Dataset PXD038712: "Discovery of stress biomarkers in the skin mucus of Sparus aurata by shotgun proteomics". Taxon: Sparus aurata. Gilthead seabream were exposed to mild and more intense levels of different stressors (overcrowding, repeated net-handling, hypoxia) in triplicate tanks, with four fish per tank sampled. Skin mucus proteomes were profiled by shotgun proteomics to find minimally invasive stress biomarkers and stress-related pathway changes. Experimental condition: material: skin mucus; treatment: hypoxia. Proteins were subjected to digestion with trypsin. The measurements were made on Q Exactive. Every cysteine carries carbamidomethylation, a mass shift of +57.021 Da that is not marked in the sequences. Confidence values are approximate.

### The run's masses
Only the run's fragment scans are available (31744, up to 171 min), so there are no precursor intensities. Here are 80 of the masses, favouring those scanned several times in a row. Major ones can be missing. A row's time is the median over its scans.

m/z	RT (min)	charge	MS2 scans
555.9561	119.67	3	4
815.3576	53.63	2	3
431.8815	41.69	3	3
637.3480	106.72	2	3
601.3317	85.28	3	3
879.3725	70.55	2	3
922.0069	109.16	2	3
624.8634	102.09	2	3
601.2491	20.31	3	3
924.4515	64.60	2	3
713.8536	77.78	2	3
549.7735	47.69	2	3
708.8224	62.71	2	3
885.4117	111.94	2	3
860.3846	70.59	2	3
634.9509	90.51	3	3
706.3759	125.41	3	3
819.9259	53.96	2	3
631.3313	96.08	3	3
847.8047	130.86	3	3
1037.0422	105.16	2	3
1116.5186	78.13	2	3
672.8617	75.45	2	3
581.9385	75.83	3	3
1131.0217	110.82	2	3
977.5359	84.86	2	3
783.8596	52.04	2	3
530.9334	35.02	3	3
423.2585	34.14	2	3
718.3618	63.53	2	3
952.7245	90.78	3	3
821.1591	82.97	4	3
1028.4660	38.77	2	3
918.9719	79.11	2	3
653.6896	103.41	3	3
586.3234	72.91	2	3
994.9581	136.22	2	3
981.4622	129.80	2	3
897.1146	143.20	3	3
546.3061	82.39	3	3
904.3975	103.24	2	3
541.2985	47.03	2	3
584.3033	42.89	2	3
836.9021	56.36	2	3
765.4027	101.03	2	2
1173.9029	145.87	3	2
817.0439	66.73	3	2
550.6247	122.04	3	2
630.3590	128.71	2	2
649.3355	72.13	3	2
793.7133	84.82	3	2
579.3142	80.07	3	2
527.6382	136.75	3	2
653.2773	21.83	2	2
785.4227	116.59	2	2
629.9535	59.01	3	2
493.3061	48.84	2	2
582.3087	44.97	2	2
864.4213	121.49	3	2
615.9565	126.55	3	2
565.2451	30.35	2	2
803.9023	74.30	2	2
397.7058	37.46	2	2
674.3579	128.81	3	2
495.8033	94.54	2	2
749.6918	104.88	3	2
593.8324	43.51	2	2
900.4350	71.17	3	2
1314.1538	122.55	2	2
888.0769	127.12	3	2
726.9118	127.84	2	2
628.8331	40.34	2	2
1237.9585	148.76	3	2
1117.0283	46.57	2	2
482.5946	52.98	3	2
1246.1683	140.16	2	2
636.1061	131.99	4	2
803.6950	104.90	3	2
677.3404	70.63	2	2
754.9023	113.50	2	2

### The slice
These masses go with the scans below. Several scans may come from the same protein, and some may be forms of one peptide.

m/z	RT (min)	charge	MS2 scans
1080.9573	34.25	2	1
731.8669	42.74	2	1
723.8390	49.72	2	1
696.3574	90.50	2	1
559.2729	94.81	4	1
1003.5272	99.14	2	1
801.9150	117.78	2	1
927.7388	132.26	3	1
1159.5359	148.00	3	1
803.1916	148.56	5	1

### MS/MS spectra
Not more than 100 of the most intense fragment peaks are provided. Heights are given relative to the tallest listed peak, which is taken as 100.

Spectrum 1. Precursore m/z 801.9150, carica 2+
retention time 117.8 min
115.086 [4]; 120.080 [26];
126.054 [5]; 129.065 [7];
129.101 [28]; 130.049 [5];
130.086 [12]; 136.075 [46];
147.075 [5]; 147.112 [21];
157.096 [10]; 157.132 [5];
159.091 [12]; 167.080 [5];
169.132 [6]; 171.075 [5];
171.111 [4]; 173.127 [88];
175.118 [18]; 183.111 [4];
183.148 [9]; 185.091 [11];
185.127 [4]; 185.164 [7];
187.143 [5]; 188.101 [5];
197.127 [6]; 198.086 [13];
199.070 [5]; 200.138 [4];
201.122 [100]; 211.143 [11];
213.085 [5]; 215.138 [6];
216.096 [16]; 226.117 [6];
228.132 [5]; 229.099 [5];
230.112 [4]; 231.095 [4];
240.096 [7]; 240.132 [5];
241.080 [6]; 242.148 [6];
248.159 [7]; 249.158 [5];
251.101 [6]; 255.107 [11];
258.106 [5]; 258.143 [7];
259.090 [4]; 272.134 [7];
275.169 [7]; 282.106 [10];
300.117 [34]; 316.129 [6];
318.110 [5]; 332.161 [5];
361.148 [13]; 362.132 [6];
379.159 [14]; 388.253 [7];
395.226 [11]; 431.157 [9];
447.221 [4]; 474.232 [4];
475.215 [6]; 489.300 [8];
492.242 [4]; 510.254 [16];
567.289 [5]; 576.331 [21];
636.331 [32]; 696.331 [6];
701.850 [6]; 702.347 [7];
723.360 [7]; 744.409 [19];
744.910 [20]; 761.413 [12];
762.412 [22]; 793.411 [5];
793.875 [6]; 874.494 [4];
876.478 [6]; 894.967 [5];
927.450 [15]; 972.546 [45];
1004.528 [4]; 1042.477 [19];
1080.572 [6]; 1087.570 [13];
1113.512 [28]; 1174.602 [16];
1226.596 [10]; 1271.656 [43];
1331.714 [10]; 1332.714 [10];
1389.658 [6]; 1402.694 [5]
Plausible peptides:
1) TVMPSDPLWSTLQK, near certain, 99%
Source protein: Aminopeptidase (erap2, A0A671VS60)
What each peak is: 129.101: y1-H2O, 130.086: y1-NH3, 147.112: y1, 157.096: internal PS-CO, 159.091: imm(W), 167.080: internal PS-H2O, 173.127: a2, 183.111: b2-H2O, 183.148: internal PL-CO, 185.091: internal PS, 187.143: internal TL-CO, 197.127: internal TL-H2O, 201.122: b2, 211.143: internal PL, 213.085: internal DP, 215.138: internal TL, 229.099: internal MP, 242.148: internal LQ, 258.143: y2-NH3, 275.169: y2, 282.106: internal PSD-H2O, 300.117: internal PSD, 316.129: internal MPS, 332.161: b3, 388.253: y3, 431.157: internal MPSD, 489.300: y4, 576.331: y5, 636.331: y11^2, 696.331: internal PSDPLW, 701.850: y12^2, 702.347: y12^2+i, 762.412: y6, 972.546: y8, 1087.570: y9, 1174.602: y10, 1271.656: y11, 1402.694: y12
Apparently also in the isolation window: QSYLADGFNVDFTK, charge 2, m/z 802.88; its peaks: 216.096: b2, 248.159: y2, 379.159: b3, 395.226: y3, 492.242: b4, 510.254: y4, 723.360: y6, 927.450: y8, 1042.477: y9, 1113.512: y10, 1226.596: y11, 1389.658: y12

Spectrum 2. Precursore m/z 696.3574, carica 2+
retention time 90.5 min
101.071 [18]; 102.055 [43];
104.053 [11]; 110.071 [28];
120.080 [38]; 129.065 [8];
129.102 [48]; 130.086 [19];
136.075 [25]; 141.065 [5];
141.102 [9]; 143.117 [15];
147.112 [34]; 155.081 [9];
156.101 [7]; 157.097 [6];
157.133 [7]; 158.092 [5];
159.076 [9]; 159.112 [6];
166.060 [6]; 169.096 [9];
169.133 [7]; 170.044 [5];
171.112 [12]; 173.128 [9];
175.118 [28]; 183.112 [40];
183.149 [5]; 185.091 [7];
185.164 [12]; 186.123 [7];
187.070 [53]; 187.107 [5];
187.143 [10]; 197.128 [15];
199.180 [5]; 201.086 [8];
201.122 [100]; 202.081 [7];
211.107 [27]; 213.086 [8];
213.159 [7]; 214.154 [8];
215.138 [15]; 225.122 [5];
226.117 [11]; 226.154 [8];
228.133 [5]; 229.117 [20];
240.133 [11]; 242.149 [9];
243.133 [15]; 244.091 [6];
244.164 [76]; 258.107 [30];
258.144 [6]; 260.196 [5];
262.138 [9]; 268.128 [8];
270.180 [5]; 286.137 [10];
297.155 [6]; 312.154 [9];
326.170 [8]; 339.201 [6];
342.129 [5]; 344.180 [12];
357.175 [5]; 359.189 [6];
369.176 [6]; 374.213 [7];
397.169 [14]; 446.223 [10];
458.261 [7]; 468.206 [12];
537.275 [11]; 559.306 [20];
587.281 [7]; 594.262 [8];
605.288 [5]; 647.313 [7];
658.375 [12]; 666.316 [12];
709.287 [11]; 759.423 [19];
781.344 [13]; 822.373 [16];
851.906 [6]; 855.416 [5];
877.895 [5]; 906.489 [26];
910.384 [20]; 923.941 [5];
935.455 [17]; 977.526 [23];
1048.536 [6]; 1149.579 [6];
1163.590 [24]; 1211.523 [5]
Plausible peptides:
1) EVGEAFTVLSDPK, near certain, 99%
Source protein: DnaJ homolog subfamily C member 7 (LOC115571291, A0A671Y4G8)
What each peak is: 102.055: a1, 120.080: imm(F), 129.102: y1-H2O, 130.086: y1-NH3, 147.112: y1, 201.122: a2, 211.107: b2-H2O, 226.154: y2-H2O, 229.117: b2, 244.164: y2, 258.107: internal GEA, 258.144: a3, 268.128: b3-H2O, 286.137: b3, 357.175: internal VGEA, 359.189: y3, 397.169: b4-H2O, 446.223: y4, 468.206: b5-H2O, 559.306: y5, 658.375: y6, 759.423: y7, 906.489: y8, 977.526: y9, 1163.590: y11
Apparently also in the isolation window: QLSSSVTGLSNVEDEYAQR, charge 3, m/z 695.00; its peaks: 175.118: y1, 242.149: b2, 374.213: y3, 537.275: y4, 666.316: y5, 781.344: y6, 910.384: y7

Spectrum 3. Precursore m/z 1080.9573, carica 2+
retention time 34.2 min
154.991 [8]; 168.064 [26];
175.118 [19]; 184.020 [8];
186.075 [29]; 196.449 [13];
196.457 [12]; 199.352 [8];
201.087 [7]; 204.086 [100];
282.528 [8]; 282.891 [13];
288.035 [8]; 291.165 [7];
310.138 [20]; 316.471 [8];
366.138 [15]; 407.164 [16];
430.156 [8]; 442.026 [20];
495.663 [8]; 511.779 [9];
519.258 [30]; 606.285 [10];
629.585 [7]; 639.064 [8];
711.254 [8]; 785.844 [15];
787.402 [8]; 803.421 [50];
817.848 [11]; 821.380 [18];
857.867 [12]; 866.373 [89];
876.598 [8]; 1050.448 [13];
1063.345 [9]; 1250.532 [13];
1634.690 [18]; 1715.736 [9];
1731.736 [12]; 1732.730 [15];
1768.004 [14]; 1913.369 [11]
Plausible peptides:
1) AEDNPPDTAAENDSQSPMGSK, very likely, 90%
Source protein: Oxidation resistance protein 1 (OXR1, A0A671VIS8)
What each peak is: 201.087: b2, 291.165: y3, 310.138: internal PPD, 430.156: b4, 519.258: y5, 606.285: y6, 817.848: y16^2, 821.380: y8, 857.867: y17-NH3^2, 866.373: y17^2, 1050.448: y10, 1250.532: y12, 1634.690: y16, 1731.736: y17, 1732.730: y17+i

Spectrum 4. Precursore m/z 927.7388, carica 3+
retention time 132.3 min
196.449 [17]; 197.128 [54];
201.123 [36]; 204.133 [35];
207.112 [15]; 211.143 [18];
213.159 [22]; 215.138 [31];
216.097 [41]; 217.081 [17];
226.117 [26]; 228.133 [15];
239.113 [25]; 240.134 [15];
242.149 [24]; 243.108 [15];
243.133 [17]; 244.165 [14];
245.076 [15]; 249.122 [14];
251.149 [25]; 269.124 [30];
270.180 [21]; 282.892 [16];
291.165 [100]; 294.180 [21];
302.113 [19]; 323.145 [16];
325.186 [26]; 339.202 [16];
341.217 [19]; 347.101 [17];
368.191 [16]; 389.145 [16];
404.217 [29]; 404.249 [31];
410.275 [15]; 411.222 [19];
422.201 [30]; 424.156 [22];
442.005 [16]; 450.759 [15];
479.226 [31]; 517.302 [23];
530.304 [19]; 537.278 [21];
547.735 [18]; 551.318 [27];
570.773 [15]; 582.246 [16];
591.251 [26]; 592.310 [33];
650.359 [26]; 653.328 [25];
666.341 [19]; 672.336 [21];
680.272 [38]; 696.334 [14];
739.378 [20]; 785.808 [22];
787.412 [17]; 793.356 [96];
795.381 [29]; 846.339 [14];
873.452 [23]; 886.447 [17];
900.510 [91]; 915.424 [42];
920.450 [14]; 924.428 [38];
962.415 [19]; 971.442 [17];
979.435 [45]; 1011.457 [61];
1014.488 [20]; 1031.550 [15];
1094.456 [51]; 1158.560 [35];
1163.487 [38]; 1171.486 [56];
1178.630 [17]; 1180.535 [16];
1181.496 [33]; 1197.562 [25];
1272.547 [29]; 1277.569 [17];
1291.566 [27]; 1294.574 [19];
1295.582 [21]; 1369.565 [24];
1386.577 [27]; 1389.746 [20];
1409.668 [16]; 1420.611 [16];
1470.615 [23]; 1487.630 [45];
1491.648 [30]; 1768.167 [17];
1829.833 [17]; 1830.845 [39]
Plausible peptides:
1) NAHNQDLWDSLTNTCSEEDFISGK, near certain, 99%
Source protein: Aminopeptidase (erap2, A0A671VS60)
What each peak is: 204.133: y2, 291.165: y3, 323.145: b3, 389.145: internal WDS, 404.249: y4, 547.735: b9^2, 551.318: y5, 582.246: b10-H2O^2, 591.251: b10^2, 666.341: y6, 680.272: b6, 793.356: b7, 795.381: y7, 924.428: y8, 962.415: b8-NH3, 979.435: b8, 1011.457: y9, 1094.456: b9, 1163.487: b10-H2O, 1171.486: y10, 1181.496: b10, 1272.547: y11, 1294.574: b11, 1295.582: b11+i, 1369.565: y12-NH3, 1386.577: y12, 1470.615: y13-NH3, 1487.630: y13, 1491.648: b13-H2O

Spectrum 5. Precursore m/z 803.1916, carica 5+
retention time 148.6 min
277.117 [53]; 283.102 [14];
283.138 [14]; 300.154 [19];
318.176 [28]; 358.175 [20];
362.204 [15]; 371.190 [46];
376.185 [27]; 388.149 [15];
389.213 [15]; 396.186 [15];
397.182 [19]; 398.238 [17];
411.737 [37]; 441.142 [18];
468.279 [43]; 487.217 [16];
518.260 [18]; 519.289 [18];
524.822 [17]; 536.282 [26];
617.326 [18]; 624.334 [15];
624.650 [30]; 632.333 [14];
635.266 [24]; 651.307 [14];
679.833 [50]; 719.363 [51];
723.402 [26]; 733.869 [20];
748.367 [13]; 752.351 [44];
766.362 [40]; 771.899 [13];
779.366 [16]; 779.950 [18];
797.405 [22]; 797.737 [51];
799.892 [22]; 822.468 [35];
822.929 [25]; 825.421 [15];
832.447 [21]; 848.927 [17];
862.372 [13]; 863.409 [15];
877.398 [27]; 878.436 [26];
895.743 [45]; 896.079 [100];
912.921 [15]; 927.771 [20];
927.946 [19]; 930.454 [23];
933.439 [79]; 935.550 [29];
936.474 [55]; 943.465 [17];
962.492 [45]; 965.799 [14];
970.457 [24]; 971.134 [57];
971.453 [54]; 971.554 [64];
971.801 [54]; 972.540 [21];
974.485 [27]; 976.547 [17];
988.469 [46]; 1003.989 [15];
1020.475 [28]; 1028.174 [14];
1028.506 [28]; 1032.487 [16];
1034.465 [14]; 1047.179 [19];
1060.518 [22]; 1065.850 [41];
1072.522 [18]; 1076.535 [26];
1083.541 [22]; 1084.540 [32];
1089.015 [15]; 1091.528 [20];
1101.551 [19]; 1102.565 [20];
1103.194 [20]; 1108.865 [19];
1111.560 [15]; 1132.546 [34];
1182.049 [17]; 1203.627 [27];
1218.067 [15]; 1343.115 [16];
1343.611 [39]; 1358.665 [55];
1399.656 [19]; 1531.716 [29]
Plausible peptides:
1) IQEFVAEGGGLLIGGHAWHWEQTHPGQNPLTDFAGNK, very likely, 90%
Source protein: Si:ch211-210b2.2 (LOC115569421, A0A671TK12)
What each peak is: 283.138: internal PGQ, 300.154: internal VAE, 318.176: y3, 358.175: internal EFV-H2O, 371.190: b3, 376.185: internal EFV, 389.213: y4, 397.182: internal PGQN, 518.260: b4, 536.282: y5, 617.326: b5, 651.307: y6, 679.833: y13^2, 748.367: y14^2, 752.351: y7, 895.743: y24^3, 896.079: y24^3+i, 933.439: y25^3, 962.492: y9, 970.457: b10-H2O, 971.134: y26^3, 971.453: b10-NH3, 988.469: b10, 1020.475: y18^2, 1065.850: y30^3, 1076.535: y10, 1083.541: b11-H2O, 1084.540: b11-NH3, 1089.015: y19^2, 1101.551: b11, 1108.865: y31^3, 1132.546: y32^3, 1182.049: y20^2, 1343.115: y24^2, 1343.611: y24^2+i, 1358.665: y13, 1399.656: y25^2

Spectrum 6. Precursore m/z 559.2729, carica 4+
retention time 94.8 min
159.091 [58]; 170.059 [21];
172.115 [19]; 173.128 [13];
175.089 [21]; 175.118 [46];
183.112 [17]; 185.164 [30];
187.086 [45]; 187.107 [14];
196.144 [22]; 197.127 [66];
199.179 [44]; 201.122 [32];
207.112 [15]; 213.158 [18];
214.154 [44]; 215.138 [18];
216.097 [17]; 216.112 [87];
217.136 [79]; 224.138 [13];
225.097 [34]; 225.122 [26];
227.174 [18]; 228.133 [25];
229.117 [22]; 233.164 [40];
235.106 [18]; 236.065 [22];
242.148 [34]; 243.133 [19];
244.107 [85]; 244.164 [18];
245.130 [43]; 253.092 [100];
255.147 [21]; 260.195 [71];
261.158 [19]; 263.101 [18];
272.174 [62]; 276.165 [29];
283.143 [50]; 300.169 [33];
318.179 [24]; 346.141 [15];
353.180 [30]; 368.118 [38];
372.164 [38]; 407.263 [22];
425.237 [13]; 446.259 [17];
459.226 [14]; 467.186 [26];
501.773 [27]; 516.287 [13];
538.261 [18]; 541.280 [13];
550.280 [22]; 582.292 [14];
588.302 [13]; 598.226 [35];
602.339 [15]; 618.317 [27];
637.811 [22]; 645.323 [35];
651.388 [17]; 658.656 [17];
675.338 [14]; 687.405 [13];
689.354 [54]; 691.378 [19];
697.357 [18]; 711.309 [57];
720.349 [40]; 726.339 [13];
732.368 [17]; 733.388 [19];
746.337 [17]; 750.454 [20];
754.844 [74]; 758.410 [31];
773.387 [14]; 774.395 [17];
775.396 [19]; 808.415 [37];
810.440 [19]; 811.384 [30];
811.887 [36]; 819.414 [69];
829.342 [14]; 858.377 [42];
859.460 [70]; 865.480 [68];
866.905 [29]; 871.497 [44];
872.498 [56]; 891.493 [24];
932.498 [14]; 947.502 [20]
Plausible peptides:
1) GWQIQIGCQTDHLNHGELK, near certain, 99%
Source protein: Si:ch211-210b2.2 (LOC115569421, A0A671TK12)
What each peak is: 159.091: imm(W), 216.112: a2, 244.107: b2, 260.195: y2, 372.164: b3, 446.259: y4, 582.292: y10^2, 637.811: y11-NH3^2, 697.357: y6, 726.339: y12^2, 746.337: y13-NH3^2, 754.844: y13^2, 810.440: y7, 811.384: y14^2, 811.887: y14^2+i, 866.905: y15-NH3^2, 947.502: y8
Apparently also in the isolation window: DHDVMLFLK, charge 2, m/z 559.29; its peaks: 253.092: b2, 368.118: b3, 407.263: y3, 467.186: b4, 598.226: b5, 651.388: y5, 711.309: b6, 750.454: y6, 858.377: b7, 865.480: y7

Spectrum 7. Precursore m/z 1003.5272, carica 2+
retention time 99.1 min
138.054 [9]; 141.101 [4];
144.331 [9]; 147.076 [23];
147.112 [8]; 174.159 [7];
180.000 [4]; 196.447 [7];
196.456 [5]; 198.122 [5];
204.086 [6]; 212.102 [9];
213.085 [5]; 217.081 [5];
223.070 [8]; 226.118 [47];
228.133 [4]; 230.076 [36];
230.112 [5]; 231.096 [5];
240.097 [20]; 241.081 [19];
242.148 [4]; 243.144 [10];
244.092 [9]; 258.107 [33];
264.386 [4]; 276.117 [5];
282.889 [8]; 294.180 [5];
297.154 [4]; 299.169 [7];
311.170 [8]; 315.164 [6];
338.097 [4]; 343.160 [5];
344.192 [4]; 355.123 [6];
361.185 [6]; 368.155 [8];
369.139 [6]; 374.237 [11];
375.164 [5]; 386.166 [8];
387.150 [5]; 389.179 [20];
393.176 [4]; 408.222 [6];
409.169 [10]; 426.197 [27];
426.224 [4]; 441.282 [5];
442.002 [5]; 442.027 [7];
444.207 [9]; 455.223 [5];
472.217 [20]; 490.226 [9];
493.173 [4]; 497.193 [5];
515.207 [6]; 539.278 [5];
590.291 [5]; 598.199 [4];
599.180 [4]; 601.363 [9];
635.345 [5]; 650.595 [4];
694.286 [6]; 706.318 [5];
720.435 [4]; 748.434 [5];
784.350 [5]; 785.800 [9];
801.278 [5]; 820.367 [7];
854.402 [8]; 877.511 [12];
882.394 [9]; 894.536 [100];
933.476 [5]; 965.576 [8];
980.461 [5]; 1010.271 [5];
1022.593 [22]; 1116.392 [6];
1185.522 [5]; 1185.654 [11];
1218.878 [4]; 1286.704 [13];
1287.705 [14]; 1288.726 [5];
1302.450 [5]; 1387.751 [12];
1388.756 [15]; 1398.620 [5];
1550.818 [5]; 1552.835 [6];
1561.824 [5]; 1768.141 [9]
Plausible peptides:
1) TGAPQYTTYGAPPVNLNIK selected as M+1, near certain, 99%
Source protein: Pre-mRNA 3'-end-processing factor FIP1 (fip1l1b, A0A671YH15)
What each peak is: 147.112: y1, 212.102: b3-H2O, 226.118: internal GAP, 230.112: b3, 294.180: internal PPV, 297.154: internal APQ, 311.170: internal PVN, 374.237: y3, 375.164: internal QYT-H2O, 389.179: internal PQY, 393.176: internal QYT, 408.222: internal PPVN, 455.223: b5, 490.226: internal PQYT, 601.363: y5, 635.345: y12-NH3^2, 877.511: y8-NH3, 894.536: y8, 965.576: y9, 1022.593: y10, 1185.654: y11, 1286.704: y12, 1287.705: y12+i, 1387.751: y13, 1388.756: y13+i, 1550.818: y14

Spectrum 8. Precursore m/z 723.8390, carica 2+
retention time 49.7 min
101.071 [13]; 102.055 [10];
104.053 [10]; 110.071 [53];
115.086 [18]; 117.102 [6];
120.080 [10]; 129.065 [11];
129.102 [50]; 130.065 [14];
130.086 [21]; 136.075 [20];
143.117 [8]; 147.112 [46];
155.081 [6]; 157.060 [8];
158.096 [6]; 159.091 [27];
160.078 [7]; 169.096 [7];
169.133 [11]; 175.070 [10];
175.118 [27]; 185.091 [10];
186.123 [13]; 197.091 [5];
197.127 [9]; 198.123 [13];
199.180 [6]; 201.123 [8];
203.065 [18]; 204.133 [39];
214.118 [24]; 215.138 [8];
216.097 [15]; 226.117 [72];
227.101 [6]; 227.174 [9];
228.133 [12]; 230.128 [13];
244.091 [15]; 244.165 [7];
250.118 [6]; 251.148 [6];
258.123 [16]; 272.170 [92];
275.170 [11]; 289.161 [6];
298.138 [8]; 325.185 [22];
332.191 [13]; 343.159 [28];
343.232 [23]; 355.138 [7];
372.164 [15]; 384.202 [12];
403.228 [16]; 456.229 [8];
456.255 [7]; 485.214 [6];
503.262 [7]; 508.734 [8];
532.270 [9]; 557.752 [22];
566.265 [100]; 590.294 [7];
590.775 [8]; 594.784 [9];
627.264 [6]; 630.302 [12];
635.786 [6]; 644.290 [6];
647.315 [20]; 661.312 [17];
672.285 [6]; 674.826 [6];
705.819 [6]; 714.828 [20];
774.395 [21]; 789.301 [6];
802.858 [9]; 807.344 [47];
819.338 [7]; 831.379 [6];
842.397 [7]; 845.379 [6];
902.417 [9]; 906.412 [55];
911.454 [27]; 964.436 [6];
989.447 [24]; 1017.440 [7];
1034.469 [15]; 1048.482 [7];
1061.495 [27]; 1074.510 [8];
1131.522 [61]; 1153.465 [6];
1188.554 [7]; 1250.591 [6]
Plausible peptides:
1) SDIPQVCGSCPVK, near certain, 99%
Source protein: Si:ch211-210b2.2 (LOC115569421, A0A671TK12)
What each peak is: 101.071: imm(Q), 129.102: y1-H2O, 130.086: y1-NH3, 147.112: y1, 175.070: a2, 203.065: b2, 298.138: b3-H2O, 325.185: internal PQV, 343.232: y3, 485.214: internal PQVC, 503.262: y4, 508.734: y9-H2O^2, 557.752: y10-NH3^2, 566.265: y10^2, 590.294: y5, 647.315: y6, 714.828: precursor-H2O^2, 807.344: y7, 906.412: y8, 1017.440: y9-NH3, 1034.469: y9, 1131.522: y10

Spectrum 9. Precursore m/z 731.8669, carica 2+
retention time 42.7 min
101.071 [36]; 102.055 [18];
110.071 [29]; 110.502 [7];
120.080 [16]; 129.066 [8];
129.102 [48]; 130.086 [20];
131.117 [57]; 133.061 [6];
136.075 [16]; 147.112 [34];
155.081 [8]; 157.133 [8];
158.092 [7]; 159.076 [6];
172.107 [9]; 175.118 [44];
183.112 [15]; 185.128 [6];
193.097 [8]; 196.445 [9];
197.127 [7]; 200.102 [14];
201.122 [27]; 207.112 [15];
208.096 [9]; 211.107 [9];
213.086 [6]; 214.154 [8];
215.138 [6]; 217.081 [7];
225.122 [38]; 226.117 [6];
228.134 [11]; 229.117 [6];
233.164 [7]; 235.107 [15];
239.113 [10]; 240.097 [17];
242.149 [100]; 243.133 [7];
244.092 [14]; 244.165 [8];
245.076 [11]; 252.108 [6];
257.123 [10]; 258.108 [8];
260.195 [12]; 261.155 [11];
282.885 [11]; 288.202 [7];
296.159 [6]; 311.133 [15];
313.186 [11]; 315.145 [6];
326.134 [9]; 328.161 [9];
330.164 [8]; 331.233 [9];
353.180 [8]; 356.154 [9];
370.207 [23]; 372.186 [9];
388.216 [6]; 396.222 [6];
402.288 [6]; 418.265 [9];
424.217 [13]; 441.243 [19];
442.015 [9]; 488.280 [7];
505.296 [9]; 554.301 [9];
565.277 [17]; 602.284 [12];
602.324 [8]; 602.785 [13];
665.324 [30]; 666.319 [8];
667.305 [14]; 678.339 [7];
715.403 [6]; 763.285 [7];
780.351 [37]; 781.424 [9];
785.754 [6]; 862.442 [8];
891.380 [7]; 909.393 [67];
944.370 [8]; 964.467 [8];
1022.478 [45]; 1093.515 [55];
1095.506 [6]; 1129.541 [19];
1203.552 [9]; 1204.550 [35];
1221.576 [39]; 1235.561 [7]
Plausible peptides:
1) LQQAIEDCSSAIK, near certain, 99%
Source protein: DnaJ homolog subfamily C member 7 (LOC115571291, A0A671Y4G8)
What each peak is: 101.071: imm(Q), 102.055: imm(E), 129.102: y1-H2O, 130.086: y1-NH3, 147.112: y1, 157.133: internal AI-CO, 159.076: internal SA, 172.107: internal QA-CO, 185.128: internal AI, 200.102: internal QA, 214.154: a2, 215.138: internal IE-CO, 217.081: internal ED-CO, 225.122: b2-NH3, 242.149: b2, 243.133: internal IE, 245.076: internal ED, 257.123: internal QQ, 260.195: y2, 313.186: internal QAI, 328.161: internal QQA, 331.233: y3, 353.180: b3-NH3, 370.207: b3, 418.265: y4, 424.217: b4-NH3, 441.243: b4, 505.296: y5, 602.284: y11-H2O^2, 602.785: y11-H2O^2+i, 665.324: y6, 666.319: y12-H2O^2, 780.351: y7, 891.380: y8-H2O, 909.393: y8, 1022.478: y9, 1093.515: y10, 1204.550: y11-NH3, 1221.576: y11

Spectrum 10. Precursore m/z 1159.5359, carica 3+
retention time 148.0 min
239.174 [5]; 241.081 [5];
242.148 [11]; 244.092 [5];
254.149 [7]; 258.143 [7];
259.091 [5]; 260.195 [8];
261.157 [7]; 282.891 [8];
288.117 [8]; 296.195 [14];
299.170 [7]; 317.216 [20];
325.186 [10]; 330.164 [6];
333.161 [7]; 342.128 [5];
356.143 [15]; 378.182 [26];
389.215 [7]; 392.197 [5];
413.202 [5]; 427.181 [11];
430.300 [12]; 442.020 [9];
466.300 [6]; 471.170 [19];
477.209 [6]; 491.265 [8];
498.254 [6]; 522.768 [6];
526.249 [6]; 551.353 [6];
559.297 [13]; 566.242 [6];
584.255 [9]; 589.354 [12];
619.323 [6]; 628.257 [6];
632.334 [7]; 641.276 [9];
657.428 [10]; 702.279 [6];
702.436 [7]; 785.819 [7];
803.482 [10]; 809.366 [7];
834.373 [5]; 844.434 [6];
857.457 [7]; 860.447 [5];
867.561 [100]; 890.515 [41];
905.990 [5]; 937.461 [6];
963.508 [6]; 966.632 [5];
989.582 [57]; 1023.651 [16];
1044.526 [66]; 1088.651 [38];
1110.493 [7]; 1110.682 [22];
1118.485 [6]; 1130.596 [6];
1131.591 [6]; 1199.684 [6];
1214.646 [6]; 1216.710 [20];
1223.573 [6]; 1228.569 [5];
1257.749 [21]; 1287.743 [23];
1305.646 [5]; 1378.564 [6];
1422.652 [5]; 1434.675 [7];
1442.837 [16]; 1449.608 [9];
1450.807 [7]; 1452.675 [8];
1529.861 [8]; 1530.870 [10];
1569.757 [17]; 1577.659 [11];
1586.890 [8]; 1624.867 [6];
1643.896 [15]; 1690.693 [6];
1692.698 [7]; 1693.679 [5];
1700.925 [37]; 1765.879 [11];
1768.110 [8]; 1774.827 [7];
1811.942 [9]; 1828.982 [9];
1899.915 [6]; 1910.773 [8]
Plausible peptides:
1) LGSDCATYLHMEAQDCSSYAQVVSTITDLIK, near certain, 99%
Source protein: Si:ch211-210b2.2 (LOC115569421, A0A671TK12)
What each peak is: 258.143: b3, 260.195: y2, 299.170: internal AQV, 330.164: internal ITD, 589.354: y5, 702.436: y6, 803.482: y7, 890.515: y8, 989.582: y9, 1088.651: y10, 1118.485: b10, 1199.684: y11-NH3, 1216.710: y11, 1287.743: y12, 1378.564: b12, 1449.608: b13, 1450.807: y13, 1577.659: b14, 1624.867: y15, 1692.698: b15, 1899.915: y17
Apparently also in the isolation window: VMFLQGGGSGQFSGVPLNLIGLK, charge 2, m/z 1160.13; its peaks: 317.216: y3, 378.182: b3, 430.300: y4, 491.265: b4, 619.323: b5, 657.428: y6, 867.561: y8, 966.632: y9, 1023.651: y10, 1110.682: y11, 1257.749: y12, 1442.837: y14, 1529.861: y15, 1586.890: y16, 1643.896: y17, 1700.925: y18, 1828.982: y19

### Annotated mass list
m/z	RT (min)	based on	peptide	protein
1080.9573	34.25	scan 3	AEDNPPDTAAENDSQSPMGSK	OXR1
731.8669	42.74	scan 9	LQQAIEDCSSAIK	DnaJ homolog subfamily C member 7 (A0A671Y4G8)
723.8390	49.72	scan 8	SDIPQVCGSCPVK	Si:ch211-210b2.2 (A0A671TK12)
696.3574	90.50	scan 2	EVGEAFTVLSDPK	DnaJ homolog subfamily C member 7 (A0A671Y4G8)
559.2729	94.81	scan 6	GWQIQIGCQTDHLNHGELK	Si:ch211-210b2.2 (A0A671TK12)
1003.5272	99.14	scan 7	TGAPQYTTYGAPPVNLNIK selected as M+1	fip1l1b
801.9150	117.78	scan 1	TVMPSDPLWSTLQK	erap2
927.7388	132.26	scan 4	NAHNQDLWDSLTNTCSEEDFISGK	erap2
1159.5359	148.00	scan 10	LGSDCATYLHMEAQDCSSYAQVVSTITDLIK	Si:ch211-210b2.2 (A0A671TK12)
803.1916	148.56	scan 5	IQEFVAEGGGLLIGGHAWHWEQTHPGQNPLTDFAGNK	Si:ch211-210b2.2 (A0A671TK12)

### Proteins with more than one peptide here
- Scans 1 and 4: 2 peptides of Aminopeptidase (erap2, A0A671VS60). These scans cover residues 473-496 and 553-566 of its 945 residues.
- Scans 2 and 9: 2 peptides of DnaJ homolog subfamily C member 7 (LOC115571291, A0A671Y4G8). These scans cover residues 318-330 and 438-450 of its 507 residues.
- Scans 5, 6, 8 and 10: 4 peptides of Si:ch211-210b2.2 (LOC115569421, A0A671TK12). These scans cover residues 353-389, 451-481, 483-495 and 575-593 of its 918 residues.